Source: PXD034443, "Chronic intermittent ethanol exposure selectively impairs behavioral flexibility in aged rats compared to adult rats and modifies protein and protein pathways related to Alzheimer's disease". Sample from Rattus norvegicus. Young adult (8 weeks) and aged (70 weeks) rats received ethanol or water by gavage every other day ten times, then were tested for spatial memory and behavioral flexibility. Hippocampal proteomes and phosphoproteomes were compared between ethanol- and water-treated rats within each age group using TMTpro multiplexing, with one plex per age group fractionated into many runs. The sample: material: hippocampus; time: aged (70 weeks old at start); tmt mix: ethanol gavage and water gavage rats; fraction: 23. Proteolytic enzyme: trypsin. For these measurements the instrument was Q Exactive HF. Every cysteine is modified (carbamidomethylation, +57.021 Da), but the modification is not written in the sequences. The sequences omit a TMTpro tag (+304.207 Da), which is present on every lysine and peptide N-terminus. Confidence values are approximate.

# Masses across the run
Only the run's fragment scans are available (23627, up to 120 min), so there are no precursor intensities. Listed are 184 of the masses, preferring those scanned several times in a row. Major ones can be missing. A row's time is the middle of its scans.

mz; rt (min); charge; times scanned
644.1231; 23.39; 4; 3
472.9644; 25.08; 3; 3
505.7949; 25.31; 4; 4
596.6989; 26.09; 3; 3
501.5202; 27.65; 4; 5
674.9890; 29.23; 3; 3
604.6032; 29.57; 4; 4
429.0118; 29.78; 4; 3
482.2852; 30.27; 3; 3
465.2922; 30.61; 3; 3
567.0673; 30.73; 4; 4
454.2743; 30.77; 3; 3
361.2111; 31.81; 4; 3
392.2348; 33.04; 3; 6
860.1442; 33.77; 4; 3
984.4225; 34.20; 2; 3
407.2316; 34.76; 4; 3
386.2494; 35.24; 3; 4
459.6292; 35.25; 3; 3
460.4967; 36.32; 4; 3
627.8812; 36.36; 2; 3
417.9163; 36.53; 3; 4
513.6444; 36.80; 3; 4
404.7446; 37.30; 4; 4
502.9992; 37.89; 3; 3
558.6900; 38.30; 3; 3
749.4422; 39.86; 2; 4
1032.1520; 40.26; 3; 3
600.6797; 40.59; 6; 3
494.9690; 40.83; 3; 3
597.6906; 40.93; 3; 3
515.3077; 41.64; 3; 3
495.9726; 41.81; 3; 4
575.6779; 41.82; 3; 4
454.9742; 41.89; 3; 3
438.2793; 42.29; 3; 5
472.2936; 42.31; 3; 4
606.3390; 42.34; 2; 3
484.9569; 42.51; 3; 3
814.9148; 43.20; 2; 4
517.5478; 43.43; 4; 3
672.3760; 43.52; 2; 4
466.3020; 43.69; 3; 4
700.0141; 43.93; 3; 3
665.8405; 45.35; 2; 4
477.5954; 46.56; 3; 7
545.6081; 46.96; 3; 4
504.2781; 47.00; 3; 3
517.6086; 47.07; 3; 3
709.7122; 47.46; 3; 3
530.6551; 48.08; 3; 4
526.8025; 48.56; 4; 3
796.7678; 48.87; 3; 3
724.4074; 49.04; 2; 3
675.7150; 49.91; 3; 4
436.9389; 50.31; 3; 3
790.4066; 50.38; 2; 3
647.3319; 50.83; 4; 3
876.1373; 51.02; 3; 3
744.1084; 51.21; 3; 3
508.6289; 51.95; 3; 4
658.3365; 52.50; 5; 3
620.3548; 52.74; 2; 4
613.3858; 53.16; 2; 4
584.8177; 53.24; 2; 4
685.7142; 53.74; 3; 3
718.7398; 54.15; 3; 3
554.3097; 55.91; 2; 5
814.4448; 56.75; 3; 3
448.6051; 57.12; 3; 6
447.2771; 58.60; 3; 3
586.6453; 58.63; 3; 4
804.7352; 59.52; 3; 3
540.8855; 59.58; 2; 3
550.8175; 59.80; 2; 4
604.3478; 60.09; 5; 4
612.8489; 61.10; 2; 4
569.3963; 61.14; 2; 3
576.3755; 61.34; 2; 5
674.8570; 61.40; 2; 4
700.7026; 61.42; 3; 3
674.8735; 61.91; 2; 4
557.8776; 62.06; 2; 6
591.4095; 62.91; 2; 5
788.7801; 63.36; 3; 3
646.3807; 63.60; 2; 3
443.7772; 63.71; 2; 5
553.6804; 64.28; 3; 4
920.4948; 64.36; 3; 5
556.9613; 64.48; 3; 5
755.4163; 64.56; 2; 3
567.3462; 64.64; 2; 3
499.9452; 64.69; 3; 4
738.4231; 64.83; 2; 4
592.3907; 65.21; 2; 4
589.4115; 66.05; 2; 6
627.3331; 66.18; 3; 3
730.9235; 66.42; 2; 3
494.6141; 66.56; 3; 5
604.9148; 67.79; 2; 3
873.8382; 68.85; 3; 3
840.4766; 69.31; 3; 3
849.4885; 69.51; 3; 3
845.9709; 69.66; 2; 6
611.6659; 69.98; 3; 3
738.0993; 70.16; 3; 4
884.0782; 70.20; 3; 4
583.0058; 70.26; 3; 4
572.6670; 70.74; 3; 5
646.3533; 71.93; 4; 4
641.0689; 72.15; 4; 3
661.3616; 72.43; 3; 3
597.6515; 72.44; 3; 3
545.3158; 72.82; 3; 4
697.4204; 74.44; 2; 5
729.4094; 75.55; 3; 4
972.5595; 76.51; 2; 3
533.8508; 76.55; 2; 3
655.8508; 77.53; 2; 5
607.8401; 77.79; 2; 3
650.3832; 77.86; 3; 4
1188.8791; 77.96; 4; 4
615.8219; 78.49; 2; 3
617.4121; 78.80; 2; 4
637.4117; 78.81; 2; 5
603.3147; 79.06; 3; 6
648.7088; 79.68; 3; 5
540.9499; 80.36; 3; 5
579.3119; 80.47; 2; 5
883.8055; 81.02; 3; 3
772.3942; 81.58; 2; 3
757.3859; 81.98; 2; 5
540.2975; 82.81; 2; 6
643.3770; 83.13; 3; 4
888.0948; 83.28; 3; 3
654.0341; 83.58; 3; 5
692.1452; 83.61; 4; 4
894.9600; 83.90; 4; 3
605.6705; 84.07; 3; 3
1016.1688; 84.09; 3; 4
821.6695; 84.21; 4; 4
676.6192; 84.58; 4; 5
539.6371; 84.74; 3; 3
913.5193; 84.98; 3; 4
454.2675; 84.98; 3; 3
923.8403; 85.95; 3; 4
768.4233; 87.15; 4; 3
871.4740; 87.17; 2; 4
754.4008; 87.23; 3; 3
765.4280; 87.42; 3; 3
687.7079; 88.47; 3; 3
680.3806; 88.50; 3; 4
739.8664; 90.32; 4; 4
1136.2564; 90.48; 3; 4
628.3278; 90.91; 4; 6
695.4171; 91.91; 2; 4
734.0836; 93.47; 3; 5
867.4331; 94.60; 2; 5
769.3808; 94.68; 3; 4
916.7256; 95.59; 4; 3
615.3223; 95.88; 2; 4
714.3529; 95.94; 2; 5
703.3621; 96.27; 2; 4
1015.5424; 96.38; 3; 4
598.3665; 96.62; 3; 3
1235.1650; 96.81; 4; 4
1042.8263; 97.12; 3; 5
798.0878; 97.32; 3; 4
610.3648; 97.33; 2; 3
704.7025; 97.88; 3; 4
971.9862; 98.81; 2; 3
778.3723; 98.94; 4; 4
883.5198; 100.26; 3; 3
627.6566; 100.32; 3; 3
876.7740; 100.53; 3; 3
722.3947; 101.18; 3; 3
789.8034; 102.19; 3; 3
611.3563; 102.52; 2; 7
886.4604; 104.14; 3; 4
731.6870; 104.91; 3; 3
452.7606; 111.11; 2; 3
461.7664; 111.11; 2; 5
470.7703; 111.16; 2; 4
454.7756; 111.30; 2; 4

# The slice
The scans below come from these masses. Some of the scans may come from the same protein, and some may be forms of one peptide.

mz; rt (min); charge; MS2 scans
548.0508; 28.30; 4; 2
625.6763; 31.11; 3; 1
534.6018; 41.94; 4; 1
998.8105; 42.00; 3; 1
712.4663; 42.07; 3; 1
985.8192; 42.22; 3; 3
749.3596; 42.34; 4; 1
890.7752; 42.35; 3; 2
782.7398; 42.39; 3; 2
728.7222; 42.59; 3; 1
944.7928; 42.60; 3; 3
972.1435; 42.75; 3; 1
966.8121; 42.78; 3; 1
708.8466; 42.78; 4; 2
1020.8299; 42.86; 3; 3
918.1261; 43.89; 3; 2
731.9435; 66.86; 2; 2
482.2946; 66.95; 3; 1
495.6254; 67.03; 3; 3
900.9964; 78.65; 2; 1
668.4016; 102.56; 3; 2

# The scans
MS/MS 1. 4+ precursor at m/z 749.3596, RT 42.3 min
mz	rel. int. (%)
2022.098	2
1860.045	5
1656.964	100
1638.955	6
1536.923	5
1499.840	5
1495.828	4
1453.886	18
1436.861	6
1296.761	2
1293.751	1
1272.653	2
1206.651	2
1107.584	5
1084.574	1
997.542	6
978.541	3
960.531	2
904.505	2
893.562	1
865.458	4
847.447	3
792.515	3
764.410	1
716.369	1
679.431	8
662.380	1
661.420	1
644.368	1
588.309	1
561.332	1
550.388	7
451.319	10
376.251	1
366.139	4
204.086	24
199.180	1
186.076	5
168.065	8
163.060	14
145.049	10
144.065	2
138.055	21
Peak annotations: 1656.964 = Y1, 204.086 = HexNAc, 138.055 = HexNAc fragment, 1453.886 = Y0, 451.319 = y1, 679.431 = y3, 168.065 = HexNAc-2H2O, 550.388 = y2, 186.076 = HexNAc-H2O, 1860.045 = Y2, 366.139 = HexHexNAc, 792.515 = y4, 2022.098 = Y3, 904.505 = b6, 144.065 = HexNAc fragment, 893.562 = y5, 376.251 = b1, 662.380 = b4, 644.368 = b4-H2O, 661.420 = y3-H2O, 561.332 = b3
Peptide call: AN(+1540.53)ATIEVK - strong, 90%
Protein: Neuroplastin (Nptn, P97546)

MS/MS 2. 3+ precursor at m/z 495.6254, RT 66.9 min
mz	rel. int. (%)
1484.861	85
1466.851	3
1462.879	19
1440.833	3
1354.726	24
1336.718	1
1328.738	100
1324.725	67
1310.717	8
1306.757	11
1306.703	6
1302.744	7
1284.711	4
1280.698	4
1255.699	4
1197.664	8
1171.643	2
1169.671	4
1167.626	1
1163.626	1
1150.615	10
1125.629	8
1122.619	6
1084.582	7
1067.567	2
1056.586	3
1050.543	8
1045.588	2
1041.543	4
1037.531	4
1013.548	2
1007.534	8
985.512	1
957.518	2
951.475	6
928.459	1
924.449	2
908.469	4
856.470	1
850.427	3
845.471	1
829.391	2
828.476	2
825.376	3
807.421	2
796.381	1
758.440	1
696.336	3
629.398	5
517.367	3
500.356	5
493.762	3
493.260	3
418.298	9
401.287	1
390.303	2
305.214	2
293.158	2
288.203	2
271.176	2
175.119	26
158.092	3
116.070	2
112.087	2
Peak annotations: no assignments
Peptide call: not identified

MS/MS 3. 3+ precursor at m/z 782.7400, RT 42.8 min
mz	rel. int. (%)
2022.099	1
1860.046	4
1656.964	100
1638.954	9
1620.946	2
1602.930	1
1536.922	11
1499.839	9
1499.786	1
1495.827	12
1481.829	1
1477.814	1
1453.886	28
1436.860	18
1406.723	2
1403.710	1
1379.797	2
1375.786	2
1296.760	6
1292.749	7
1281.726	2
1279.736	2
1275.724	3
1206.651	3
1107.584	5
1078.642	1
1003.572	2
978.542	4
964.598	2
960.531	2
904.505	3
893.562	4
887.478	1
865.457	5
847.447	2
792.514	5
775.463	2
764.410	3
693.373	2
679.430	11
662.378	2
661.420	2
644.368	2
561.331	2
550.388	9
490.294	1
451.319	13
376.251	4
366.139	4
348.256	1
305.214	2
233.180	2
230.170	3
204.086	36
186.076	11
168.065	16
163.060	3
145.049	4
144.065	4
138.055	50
Peak annotations: 1656.964 = Y1, 138.055 = HexNAc fragment, 204.086 = HexNAc, 1453.886 = Y0, 168.065 = HexNAc-2H2O, 451.319 = y1, 679.430 = y3, 186.076 = HexNAc-H2O, 550.388 = y2, 792.514 = y4, 366.139 = HexHexNAc, 144.065 = HexNAc fragment, 1860.046 = Y2, 376.251 = b1, 893.562 = y5, 904.505 = b6, 305.214 = cleaved tag, 964.598 = y6, 662.378 = b4, 561.331 = b3, 1003.572 = b7, 661.420 = y3-H2O, 775.463 = b5, 644.368 = b4-H2O, 490.294 = b2, 1078.642 = y7, 2022.099 = Y3, 348.256 = a1, 887.478 = b6-NH3
Peptide call: AN(+892.32)ATIEVK - strong, 90%
Protein: Neuroplastin (Nptn, P97546)

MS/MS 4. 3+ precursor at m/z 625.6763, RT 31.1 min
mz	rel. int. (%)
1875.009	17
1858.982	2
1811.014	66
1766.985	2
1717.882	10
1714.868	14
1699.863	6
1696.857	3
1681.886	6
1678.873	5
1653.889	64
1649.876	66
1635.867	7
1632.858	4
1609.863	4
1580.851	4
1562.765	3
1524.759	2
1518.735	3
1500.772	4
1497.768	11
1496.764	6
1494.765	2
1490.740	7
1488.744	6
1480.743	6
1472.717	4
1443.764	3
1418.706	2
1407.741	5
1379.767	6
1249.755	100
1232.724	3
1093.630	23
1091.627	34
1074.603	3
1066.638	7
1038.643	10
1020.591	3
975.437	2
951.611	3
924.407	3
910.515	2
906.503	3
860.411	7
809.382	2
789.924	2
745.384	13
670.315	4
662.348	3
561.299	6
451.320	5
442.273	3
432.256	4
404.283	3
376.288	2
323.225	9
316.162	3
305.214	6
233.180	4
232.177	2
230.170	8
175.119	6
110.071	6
Peak annotations: 1875.009 = precursor, 745.384 = y7-CH4SO, 1038.643 = a4, 1066.638 = b4, 860.411 = y8-CH4SO, 561.299 = y5, 305.214 = cleaved tag, 175.119 = y1, 1379.767 = b7-CH4SO, 1407.741 = y10-CH4SO, 432.256 = y4, 951.611 = b3, 662.348 = y6, 404.283 = b1, 1443.764 = b7, 316.162 = y3-NH3, 924.407 = y8, 376.288 = a1, 809.382 = y7, 975.437 = y9-CH4SO
Peptide call: VKDDM(+15.99)TEVTGR - strong, 90%
Protein: Protein argonaute-1 (Ago1, A0A8I5Y871)

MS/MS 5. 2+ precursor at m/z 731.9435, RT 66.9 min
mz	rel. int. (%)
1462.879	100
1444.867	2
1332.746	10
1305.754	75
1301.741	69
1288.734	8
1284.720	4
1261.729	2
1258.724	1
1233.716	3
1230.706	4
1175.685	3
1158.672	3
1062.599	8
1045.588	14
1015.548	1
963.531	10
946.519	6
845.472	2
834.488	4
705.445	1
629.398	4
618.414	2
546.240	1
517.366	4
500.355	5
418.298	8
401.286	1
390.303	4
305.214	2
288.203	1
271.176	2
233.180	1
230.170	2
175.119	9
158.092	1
Peak annotations: 1462.879 = precursor, 1045.588 = y9, 963.531 = b6, 175.119 = y1, 418.298 = b1, 1062.599 = b7, 946.519 = y8, 500.355 = y4, 629.398 = y5, 834.488 = b5, 390.303 = a1, 517.366 = b2, 1175.685 = b8, 845.472 = y7, 305.214 = cleaved tag, 618.414 = b3, 271.176 = y2-NH3, 705.445 = b4, 401.286 = y3, 288.203 = y2, 158.092 = y1-NH3
Peptide call: IVTSEEVIIR - very strong, 99%
Protein: Neuroplastin (Nptn, P97546)

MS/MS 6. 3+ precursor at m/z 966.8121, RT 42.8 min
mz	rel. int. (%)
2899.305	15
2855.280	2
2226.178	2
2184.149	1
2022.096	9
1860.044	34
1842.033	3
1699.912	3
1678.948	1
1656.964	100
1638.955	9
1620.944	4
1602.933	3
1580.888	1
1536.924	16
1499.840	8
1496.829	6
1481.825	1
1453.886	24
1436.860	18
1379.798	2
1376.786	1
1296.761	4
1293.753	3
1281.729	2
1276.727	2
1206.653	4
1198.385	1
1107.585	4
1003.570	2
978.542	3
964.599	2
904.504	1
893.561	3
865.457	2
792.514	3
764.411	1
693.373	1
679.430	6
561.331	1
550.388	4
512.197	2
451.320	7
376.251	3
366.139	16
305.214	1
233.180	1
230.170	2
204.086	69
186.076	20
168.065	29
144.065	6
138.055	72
Peak annotations: 1656.964 = Y1, 138.055 = HexNAc fragment, 204.086 = HexNAc, 1860.044 = Y2, 168.065 = HexNAc-2H2O, 1453.886 = Y0, 186.076 = HexNAc-H2O, 366.139 = HexHexNAc, 2022.096 = Y3, 451.320 = y1, 144.065 = HexNAc fragment, 679.430 = y3, 550.388 = y2, 893.561 = y5, 792.514 = y4, 376.251 = b1, 964.599 = y6, 1003.570 = b7, 512.197 = HexHexNAcFuc, 904.504 = b6, 305.214 = cleaved tag, 2184.149 = Y4, 561.331 = b3
Peptide call: AN(+1444.53)ATIEVK - strong, 90%
Protein: Neuroplastin (Nptn, P97546)

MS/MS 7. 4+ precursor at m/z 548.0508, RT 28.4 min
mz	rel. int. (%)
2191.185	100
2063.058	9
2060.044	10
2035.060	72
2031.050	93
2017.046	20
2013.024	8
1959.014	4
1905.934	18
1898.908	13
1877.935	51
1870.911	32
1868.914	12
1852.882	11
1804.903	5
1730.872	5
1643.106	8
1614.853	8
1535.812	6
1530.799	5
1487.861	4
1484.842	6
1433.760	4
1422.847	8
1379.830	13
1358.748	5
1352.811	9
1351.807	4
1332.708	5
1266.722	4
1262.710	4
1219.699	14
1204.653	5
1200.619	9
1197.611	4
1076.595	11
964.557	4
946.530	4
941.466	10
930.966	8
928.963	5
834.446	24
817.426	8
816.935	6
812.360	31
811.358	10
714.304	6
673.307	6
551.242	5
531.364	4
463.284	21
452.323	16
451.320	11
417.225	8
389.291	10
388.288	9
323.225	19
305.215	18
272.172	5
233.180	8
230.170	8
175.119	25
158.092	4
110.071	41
Peak annotations: 175.119 = y1, 305.215 = cleaved tag, 811.358 = y7, 417.225 = b5++, 714.304 = y6, 551.242 = y5, 946.530 = b6, 158.092 = y1-NH3
Peptide call: RAEGDIKPYSSSDR - strong, 90%
Protein: Alpha-tubulin N-acetyltransferase 1 (Atat1, Q6MG11)

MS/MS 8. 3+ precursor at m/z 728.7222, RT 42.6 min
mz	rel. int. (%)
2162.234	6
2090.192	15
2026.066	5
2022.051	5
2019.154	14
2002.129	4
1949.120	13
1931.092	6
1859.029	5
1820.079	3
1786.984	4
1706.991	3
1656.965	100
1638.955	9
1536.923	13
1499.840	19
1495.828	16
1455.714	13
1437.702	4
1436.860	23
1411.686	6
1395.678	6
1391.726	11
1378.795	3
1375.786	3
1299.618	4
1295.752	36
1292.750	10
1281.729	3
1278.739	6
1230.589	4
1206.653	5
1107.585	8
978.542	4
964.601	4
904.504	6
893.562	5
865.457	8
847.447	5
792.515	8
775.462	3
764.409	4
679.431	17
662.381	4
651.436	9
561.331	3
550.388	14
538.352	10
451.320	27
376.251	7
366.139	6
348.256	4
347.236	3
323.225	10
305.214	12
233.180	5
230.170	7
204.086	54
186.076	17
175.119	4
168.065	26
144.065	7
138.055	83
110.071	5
Peak annotations: no assignments
Peptide call: none found

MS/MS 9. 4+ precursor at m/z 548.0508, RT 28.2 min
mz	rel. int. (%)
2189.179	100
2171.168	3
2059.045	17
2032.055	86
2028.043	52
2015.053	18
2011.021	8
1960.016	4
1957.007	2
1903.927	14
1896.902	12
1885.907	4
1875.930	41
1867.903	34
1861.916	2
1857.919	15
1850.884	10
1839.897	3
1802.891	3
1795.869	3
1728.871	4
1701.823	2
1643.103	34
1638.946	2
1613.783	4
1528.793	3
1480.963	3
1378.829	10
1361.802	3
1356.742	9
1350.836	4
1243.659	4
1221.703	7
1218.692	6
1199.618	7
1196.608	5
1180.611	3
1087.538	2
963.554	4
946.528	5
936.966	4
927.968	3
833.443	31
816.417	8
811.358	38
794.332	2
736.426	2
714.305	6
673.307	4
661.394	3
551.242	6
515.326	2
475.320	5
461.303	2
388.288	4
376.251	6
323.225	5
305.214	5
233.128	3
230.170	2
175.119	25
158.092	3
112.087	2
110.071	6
The same precursor as scan 7 and at about the same time. Shared peaks include that scan's b6, y1, y5, y6 and y7.
Peak annotations: 2189.179 = precursor, 811.358 = y7, 833.443 = b5, 175.119 = y1, 2015.053 = b13, 1378.829 = b7, 1356.742 = y9, 816.417 = b5-NH3, 714.305 = y6, 551.242 = y5, 305.214 = cleaved tag, 946.528 = b6, 1728.871 = y13, 1350.836 = a7, 1243.659 = y8, 1361.802 = b7-NH3, 1528.793 = y11, 661.394 = b3, 158.092 = y1-NH3, 794.332 = y7-NH3, 515.326 = b2-NH3, 1638.946 = b9, 112.087 = Imm-R-NH3
Peptide call: RAEGDIKPYSSSDR - very strong, 99%
Protein: Alpha-tubulin N-acetyltransferase 1 (Atat1, Q6MG11)

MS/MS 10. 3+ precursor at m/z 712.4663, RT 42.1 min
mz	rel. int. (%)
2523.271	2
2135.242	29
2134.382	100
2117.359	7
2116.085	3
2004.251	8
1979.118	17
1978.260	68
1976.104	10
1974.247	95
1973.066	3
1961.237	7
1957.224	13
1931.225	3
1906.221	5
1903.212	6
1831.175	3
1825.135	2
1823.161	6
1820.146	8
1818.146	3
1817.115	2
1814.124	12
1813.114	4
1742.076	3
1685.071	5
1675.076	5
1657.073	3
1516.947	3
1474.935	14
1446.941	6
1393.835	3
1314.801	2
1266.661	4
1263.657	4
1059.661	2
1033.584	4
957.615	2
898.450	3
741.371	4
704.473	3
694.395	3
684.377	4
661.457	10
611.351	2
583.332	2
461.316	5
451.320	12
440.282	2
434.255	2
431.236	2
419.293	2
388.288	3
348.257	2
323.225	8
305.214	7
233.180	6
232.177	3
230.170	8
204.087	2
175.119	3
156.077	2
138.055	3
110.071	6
Peak annotations: 1474.935 = b9, 451.320 = y1, 661.457 = y3, 305.214 = cleaved tag, 1446.941 = a9, 1675.076 = y11, 461.316 = b1, 1685.071 = b11, 1657.073 = y11-H2O
Peptide call: RPGIGTVGKPIK - strong, 90%
Protein: Protein argonaute-1 (Ago1, A0A8I5Y871)

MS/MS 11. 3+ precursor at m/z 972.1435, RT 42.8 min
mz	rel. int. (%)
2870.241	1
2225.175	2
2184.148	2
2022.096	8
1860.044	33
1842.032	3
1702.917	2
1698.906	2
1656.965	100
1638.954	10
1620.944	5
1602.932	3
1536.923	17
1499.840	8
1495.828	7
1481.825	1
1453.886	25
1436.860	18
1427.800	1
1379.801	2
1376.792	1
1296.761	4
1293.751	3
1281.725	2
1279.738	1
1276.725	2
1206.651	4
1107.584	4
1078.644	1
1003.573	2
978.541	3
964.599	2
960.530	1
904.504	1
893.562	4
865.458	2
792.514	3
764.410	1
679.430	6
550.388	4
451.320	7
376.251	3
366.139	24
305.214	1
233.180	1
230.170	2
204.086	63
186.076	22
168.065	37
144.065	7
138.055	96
Peak annotations: 1656.965 = Y1, 138.055 = HexNAc fragment, 204.086 = HexNAc, 168.065 = HexNAc-2H2O, 1860.044 = Y2, 1453.886 = Y0, 366.139 = HexHexNAc, 186.076 = HexNAc-H2O, 2022.096 = Y3, 451.320 = y1, 144.065 = HexNAc fragment, 679.430 = y3, 550.388 = y2, 893.562 = y5, 792.514 = y4, 376.251 = b1, 964.599 = y6, 1003.573 = b7, 2184.148 = Y4, 904.504 = b6, 305.214 = cleaved tag, 1078.644 = y7
Peptide call: AN(+1460.53)ATIEVK - strong, 90%
Protein: Neuroplastin (Nptn, P97546)

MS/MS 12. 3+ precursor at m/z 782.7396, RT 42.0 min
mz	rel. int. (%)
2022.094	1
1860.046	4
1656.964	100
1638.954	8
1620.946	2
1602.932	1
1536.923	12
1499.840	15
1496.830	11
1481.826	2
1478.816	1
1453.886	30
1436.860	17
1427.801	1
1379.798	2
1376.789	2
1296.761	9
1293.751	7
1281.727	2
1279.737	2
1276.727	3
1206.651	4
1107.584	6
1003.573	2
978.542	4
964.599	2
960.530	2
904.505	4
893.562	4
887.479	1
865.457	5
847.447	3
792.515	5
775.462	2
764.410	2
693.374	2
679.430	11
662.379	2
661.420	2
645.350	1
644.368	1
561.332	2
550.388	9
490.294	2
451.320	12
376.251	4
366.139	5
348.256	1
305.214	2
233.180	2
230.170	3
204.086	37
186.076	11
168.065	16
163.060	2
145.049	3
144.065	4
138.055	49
Peak annotations: 1656.964 = Y1, 138.055 = HexNAc fragment, 204.086 = HexNAc, 1453.886 = Y0, 168.065 = HexNAc-2H2O, 451.320 = y1, 679.430 = y3, 186.076 = HexNAc-H2O, 550.388 = y2, 792.515 = y4, 366.139 = HexHexNAc, 376.251 = b1, 893.562 = y5, 144.065 = HexNAc fragment, 1860.046 = Y2, 904.505 = b6, 964.599 = y6, 662.379 = b4, 1003.573 = b7, 561.332 = b3, 305.214 = cleaved tag, 661.420 = y3-H2O, 775.462 = b5, 490.294 = b2, 644.368 = b4-H2O, 887.479 = b6-NH3, 2022.094 = Y3, 348.256 = a1, 645.350 = b4-NH3
Peptide call: AN(+892.32)ATIEVK - strong, 90%
Protein: Neuroplastin (Nptn, P97546)

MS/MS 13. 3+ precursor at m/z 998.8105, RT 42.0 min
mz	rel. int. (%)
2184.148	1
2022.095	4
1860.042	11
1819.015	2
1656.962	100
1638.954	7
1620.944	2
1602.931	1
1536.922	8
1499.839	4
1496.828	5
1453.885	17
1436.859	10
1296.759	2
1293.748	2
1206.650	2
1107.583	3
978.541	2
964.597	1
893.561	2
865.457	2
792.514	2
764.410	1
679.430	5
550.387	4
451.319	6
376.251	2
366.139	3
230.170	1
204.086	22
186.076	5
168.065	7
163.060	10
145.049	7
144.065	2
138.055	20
Peak annotations: 1656.962 = Y1, 204.086 = HexNAc, 138.055 = HexNAc fragment, 1453.885 = Y0, 1860.042 = Y2, 168.065 = HexNAc-2H2O, 451.319 = y1, 679.430 = y3, 186.076 = HexNAc-H2O, 2022.095 = Y3, 550.387 = y2, 366.139 = HexHexNAc, 792.514 = y4, 893.561 = y5, 376.251 = b1, 144.065 = HexNAc fragment, 2184.148 = Y4, 964.597 = y6
Peptide call: AN(+1540.53)ATIEVK - strong, 90%
Protein: Neuroplastin (Nptn, P97546)

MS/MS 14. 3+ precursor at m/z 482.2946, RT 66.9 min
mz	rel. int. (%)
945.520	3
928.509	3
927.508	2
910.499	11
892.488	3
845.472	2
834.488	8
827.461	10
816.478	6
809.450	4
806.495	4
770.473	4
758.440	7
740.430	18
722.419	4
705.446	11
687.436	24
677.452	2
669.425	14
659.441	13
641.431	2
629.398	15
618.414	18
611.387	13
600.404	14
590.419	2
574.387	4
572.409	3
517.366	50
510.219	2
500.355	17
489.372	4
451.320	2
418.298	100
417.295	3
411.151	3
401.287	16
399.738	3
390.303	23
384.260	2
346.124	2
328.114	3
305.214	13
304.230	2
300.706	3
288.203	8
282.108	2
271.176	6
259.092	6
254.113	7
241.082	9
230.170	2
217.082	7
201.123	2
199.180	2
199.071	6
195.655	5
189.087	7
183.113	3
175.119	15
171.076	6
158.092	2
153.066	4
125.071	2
Peak annotations: 418.298 = b1, 517.366 = b2, 687.436 = b4-H2O, 390.303 = a1, 740.430 = y6, 618.414 = b3, 500.355 = y4, 401.287 = y3, 175.119 = y1, 600.404 = b3-H2O, 611.387 = y5, 305.214 = cleaved tag, 705.446 = b4, 910.499 = y8-H2O, 827.461 = y7, 241.082 = int. EE(-18.01), 288.203 = y2, 834.488 = b5, 217.082 = int. SE, 189.087 = int. TS, 271.176 = y2-NH3, 816.478 = b5-H2O, 171.076 = int. TS-H2O, 199.071 = int. SE-H2O, 722.419 = y6-H2O, 806.495 = a5, 489.372 = a2, 809.450 = y7-H2O, 928.509 = y8, 328.114 = int. SEE(-18.01), 183.113 = int. VT-H2O, 945.520 = b6, 158.092 = y1-NH3, 927.508 = b6-H2O, 384.260 = y3-NH3, 677.452 = a4, 590.419 = a3, 201.123 = int. VT
Peptide call: IVTSEE(-18.01)VIIR - very weak, 35% / IVTSE(-18.01)EVIIR - very weak, 25% / IVTS(-18.01)EEVIIR - very weak, 20% / IVT(-18.01)SEEVIIR - very weak, 5%
The peaks do not settle the modification site.
Protein: Neuroplastin (Nptn, P97546)

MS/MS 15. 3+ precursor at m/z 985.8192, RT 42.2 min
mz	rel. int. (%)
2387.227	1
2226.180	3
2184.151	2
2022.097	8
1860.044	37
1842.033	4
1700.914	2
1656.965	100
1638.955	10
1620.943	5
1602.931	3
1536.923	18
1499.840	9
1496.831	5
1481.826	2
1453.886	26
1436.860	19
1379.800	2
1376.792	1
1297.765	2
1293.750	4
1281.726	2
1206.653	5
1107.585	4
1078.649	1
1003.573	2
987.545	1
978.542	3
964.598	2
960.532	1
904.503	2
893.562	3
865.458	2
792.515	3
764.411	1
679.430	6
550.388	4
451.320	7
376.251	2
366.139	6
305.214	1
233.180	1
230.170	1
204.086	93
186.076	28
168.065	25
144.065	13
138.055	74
Peak annotations: 1656.965 = Y1, 204.086 = HexNAc, 138.055 = HexNAc fragment, 1860.044 = Y2, 186.076 = HexNAc-H2O, 1453.886 = Y0, 168.065 = HexNAc-2H2O, 144.065 = HexNAc fragment, 2022.097 = Y3, 451.320 = y1, 679.430 = y3, 366.139 = HexHexNAc, 550.388 = y2, 893.562 = y5, 792.515 = y4, 376.251 = b1, 964.598 = y6, 1003.573 = b7, 2184.151 = Y4, 904.503 = b6, 1078.649 = y7, 305.214 = cleaved tag
Peptide call: AN(+1501.56)ATIEVK - strong, 90%
Protein: Neuroplastin (Nptn, P97546)

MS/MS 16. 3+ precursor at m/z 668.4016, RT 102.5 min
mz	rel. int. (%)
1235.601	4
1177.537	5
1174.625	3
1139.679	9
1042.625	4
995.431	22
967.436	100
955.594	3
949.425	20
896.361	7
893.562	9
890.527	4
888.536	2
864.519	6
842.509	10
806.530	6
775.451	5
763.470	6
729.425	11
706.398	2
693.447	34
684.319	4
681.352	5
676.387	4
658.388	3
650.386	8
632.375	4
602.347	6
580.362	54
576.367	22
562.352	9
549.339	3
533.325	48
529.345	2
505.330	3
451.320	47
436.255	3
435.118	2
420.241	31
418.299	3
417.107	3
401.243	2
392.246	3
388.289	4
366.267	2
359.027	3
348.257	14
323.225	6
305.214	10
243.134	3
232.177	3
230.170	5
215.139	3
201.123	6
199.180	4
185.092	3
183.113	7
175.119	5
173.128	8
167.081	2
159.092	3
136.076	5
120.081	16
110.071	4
Peak annotations: 729.425 = y6, 305.214 = cleaved tag, 842.509 = y7, 1139.679 = y10, 650.386 = b3, 864.519 = b5, 763.470 = b4, 175.119 = y1, 1042.625 = y9, 632.375 = b3-H2O, 549.339 = b2, 658.388 = y5, 436.255 = b1, 955.594 = y8, 529.345 = y4
Peptide call: MLTLTPSILAELQLR - strong, 90%
Protein: Serine protease HTRA2, mitochondrial (Htra2, F7FLZ6)

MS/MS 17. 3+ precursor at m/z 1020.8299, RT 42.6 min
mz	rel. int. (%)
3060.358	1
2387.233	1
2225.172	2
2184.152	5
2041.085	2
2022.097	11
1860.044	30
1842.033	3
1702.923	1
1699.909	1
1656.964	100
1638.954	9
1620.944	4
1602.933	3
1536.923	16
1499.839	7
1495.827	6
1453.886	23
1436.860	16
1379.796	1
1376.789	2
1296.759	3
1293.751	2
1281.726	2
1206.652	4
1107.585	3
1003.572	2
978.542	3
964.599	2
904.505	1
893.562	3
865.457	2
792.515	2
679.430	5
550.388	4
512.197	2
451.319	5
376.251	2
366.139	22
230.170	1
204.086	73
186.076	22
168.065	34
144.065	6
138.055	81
Peak annotations: 1656.964 = Y1, 138.055 = HexNAc fragment, 204.086 = HexNAc, 168.065 = HexNAc-2H2O, 1860.044 = Y2, 1453.886 = Y0, 186.076 = HexNAc-H2O, 366.139 = HexHexNAc, 2022.097 = Y3, 144.065 = HexNAc fragment, 679.430 = y3, 451.319 = y1, 2184.152 = Y4, 550.388 = y2, 893.562 = y5, 792.515 = y4, 376.251 = b1, 964.599 = y6, 512.197 = HexHexNAcFuc, 1003.572 = b7, 904.505 = b6
Peptide call: AN(+1606.59)ATIEVK - strong, 90%
Protein: Neuroplastin (Nptn, P97546)

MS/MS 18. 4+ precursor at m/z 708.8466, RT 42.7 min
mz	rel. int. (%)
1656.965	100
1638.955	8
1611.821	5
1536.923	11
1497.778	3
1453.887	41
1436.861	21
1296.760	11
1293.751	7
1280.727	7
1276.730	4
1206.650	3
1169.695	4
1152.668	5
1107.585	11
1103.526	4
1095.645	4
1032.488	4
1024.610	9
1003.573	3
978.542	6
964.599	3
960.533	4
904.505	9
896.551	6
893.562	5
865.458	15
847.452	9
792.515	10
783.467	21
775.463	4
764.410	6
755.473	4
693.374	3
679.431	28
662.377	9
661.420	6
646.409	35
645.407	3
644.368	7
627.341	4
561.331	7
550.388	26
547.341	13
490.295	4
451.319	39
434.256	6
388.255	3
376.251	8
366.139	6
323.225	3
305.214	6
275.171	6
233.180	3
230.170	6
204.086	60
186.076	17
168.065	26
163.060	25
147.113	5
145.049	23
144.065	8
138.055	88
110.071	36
Peak annotations: 1656.965 = Y1, 138.055 = HexNAc fragment, 204.086 = HexNAc, 1453.887 = Y0, 451.319 = y1, 679.431 = y3, 168.065 = HexNAc-2H2O, 550.388 = y2, 186.076 = HexNAc-H2O, 792.515 = y4, 662.377 = b4, 904.505 = b6, 144.065 = HexNAc fragment, 376.251 = b1, 644.368 = b4-H2O, 561.331 = b3, 366.139 = HexHexNAc, 305.214 = cleaved tag, 661.420 = y3-H2O, 893.562 = y5, 490.295 = b2, 775.463 = b5, 964.599 = y6, 1003.573 = b7
Peptide call: AN(+1378.48)ATIEVK - strong, 90%
Protein: Neuroplastin (Nptn, P97546)

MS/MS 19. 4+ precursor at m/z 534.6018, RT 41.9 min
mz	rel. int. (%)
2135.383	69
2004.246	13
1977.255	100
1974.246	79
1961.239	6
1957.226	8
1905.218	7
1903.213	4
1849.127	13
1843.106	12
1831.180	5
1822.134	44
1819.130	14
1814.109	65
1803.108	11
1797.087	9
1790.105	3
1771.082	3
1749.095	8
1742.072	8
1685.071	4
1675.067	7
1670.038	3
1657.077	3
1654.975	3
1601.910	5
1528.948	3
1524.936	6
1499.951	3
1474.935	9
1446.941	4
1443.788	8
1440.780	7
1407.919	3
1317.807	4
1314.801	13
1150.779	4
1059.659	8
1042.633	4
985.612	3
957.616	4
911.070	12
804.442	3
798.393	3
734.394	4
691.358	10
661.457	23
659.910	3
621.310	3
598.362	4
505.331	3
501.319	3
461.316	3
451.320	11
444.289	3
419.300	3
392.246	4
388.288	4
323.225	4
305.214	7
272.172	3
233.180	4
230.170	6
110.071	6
Same neutral mass as scan 10, in a different charge state and at about the same time. The peaks in common include scan 10's b1, b9, b11, y1, y3 and y11.
Peak annotations: 2135.383 = precursor, 661.457 = y3, 451.320 = y1, 1474.935 = b9, 1675.067 = y11, 305.214 = cleaved tag, 957.616 = a7, 1042.633 = b8, 1446.941 = a9, 1150.779 = y5, 598.362 = b3-NH3, 1685.071 = b11, 985.612 = b7, 1657.077 = y11-H2O, 461.316 = b1, 1407.919 = y8
Peptide call: RPGIGTVGKPIK - strong, 90%
Protein: Protein argonaute-1 (Ago1, A0A8I5Y871)

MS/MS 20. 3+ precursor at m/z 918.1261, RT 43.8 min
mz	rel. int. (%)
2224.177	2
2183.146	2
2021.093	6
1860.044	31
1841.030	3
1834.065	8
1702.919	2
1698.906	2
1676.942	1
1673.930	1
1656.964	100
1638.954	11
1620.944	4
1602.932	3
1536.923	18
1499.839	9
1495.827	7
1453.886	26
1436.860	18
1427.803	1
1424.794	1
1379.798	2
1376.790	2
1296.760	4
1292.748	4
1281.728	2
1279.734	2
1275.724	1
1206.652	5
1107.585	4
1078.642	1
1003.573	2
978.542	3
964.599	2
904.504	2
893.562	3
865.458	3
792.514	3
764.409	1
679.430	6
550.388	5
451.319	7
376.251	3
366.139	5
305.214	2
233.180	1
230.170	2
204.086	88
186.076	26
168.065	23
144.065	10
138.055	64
Peak annotations: 1656.964 = Y1, 204.086 = HexNAc, 138.055 = HexNAc fragment, 1860.044 = Y2, 186.076 = HexNAc-H2O, 1453.886 = Y0, 168.065 = HexNAc-2H2O, 144.065 = HexNAc fragment, 451.319 = y1, 679.430 = y3, 366.139 = HexHexNAc, 550.388 = y2, 893.562 = y5, 376.251 = b1, 792.514 = y4, 964.599 = y6, 1003.573 = b7, 904.504 = b6, 305.214 = cleaved tag, 1078.642 = y7
Peptide call: AN(+1298.48)ATIEVK - strong, 90%
Protein: Neuroplastin (Nptn, P97546)

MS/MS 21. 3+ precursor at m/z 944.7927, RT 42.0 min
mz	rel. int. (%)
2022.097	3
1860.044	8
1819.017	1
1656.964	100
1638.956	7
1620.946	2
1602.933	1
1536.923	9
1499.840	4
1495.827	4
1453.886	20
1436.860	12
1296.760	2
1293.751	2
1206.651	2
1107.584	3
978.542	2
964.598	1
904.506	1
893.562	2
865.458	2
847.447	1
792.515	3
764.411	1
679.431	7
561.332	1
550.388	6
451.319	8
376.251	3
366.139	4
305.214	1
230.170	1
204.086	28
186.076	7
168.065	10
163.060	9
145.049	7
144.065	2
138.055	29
Peak annotations: 1656.964 = Y1, 138.055 = HexNAc fragment, 204.086 = HexNAc, 1453.886 = Y0, 168.065 = HexNAc-2H2O, 1860.044 = Y2, 451.319 = y1, 186.076 = HexNAc-H2O, 679.431 = y3, 550.388 = y2, 366.139 = HexHexNAc, 2022.097 = Y3, 792.515 = y4, 376.251 = b1, 144.065 = HexNAc fragment, 893.562 = y5, 904.506 = b6, 964.598 = y6, 305.214 = cleaved tag, 561.332 = b3
Peptide call: AN(+1378.48)ATIEVK - strong, 90%
Protein: Neuroplastin (Nptn, P97546)

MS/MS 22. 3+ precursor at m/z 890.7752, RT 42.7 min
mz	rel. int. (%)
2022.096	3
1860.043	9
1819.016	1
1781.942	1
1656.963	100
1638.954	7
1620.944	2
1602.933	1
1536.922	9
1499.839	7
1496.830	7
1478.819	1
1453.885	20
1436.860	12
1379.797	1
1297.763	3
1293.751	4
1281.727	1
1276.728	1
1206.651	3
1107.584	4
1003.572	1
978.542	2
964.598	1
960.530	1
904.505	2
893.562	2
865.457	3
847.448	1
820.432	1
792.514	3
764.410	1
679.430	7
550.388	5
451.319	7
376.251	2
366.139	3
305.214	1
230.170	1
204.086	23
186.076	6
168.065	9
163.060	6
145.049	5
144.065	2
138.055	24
Peak annotations: 1656.963 = Y1, 138.055 = HexNAc fragment, 204.086 = HexNAc, 1453.885 = Y0, 1860.043 = Y2, 168.065 = HexNAc-2H2O, 451.319 = y1, 679.430 = y3, 186.076 = HexNAc-H2O, 550.388 = y2, 2022.096 = Y3, 792.514 = y4, 366.139 = HexHexNAc, 893.562 = y5, 376.251 = b1, 144.065 = HexNAc fragment, 904.505 = b6, 964.598 = y6, 1003.572 = b7, 305.214 = cleaved tag
Peptide call: AN(+1216.42)ATIEVK - strong, 90%
Protein: Neuroplastin (Nptn, P97546)

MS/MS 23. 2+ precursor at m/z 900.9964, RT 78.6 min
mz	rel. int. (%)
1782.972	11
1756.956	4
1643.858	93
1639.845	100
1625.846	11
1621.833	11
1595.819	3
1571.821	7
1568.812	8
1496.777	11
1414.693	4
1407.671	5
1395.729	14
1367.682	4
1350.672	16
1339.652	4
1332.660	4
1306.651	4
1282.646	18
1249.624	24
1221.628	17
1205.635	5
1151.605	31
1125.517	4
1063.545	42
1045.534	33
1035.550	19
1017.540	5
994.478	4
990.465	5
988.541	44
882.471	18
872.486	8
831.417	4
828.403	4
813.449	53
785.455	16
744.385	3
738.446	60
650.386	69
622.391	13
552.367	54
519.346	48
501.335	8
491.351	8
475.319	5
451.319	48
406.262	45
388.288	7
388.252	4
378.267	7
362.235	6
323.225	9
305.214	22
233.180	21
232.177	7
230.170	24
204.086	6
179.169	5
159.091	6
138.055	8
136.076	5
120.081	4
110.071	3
Peak annotations: 650.386 = b3, 738.446 = y3, 552.367 = y2, 813.449 = b4, 451.319 = y1, 519.346 = b2, 406.262 = b1, 988.541 = y5, 1063.545 = b6, 1045.534 = b6-H2O, 1151.605 = y6, 1249.624 = b7, 305.214 = cleaved tag, 1035.550 = a6, 882.471 = b5-H2O, 1282.646 = y7, 1221.628 = a7, 785.455 = a4, 1350.672 = b8, 1395.729 = y8, 622.391 = a3, 491.351 = a2, 501.335 = b2-H2O, 378.267 = a1, 159.091 = Imm-W, 136.076 = Imm-Y, 1332.660 = b8-H2O
Peptide call: TLMYSYWTK - very strong, 99%
Protein: Neuroplastin (Nptn, P97546)

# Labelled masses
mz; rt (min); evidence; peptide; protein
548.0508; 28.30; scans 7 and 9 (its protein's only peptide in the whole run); RAEGDIKPYSSSDR; Atat1 (rests on one peptide)
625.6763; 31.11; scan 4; VKDDM(+15.99)TEVTGR; Ago1
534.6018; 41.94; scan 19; RPGIGTVGKPIK; Ago1
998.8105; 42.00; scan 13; AN(+1540.53)ATIEVK; Nptn
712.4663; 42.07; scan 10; RPGIGTVGKPIK; Ago1
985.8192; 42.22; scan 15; AN(+1501.56)ATIEVK; Nptn
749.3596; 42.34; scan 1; AN(+1540.53)ATIEVK; Nptn
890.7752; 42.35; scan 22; AN(+1216.42)ATIEVK; Nptn
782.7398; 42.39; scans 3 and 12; AN(+892.32)ATIEVK; Nptn
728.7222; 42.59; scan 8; no label; -
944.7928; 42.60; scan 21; AN(+1378.48)ATIEVK; Nptn
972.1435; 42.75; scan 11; AN(+1460.53)ATIEVK; Nptn
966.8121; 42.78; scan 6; AN(+1444.53)ATIEVK; Nptn
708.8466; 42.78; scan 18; AN(+1378.48)ATIEVK; Nptn
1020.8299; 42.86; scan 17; AN(+1606.59)ATIEVK; Nptn
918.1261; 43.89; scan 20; AN(+1298.48)ATIEVK; Nptn
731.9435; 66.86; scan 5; IVTSEEVIIR; Nptn
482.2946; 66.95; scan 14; IVTSEE(-18.01)VIIR (site uncertain); Nptn
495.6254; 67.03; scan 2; no label; -
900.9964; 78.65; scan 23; TLMYSYWTK; Nptn
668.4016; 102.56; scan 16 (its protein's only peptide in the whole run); MLTLTPSILAELQLR; Htra2 (rests on one peptide)

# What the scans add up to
- Scans 1, 3, 5, 6, 11, 12, 13, 14, 15, 17, 18, 20, 21, 22 and 23: 3 peptides of Neuroplastin (Nptn, P97546). These scans cover residues 150-159, 177-185 and 227-234 of its 393 residues.
- Scans 4, 10 and 19: 2 peptides of Protein argonaute-1 (Ago1, A0A8I5Y871). These scans cover residues 37-48 and 410-420 of its 868 residues.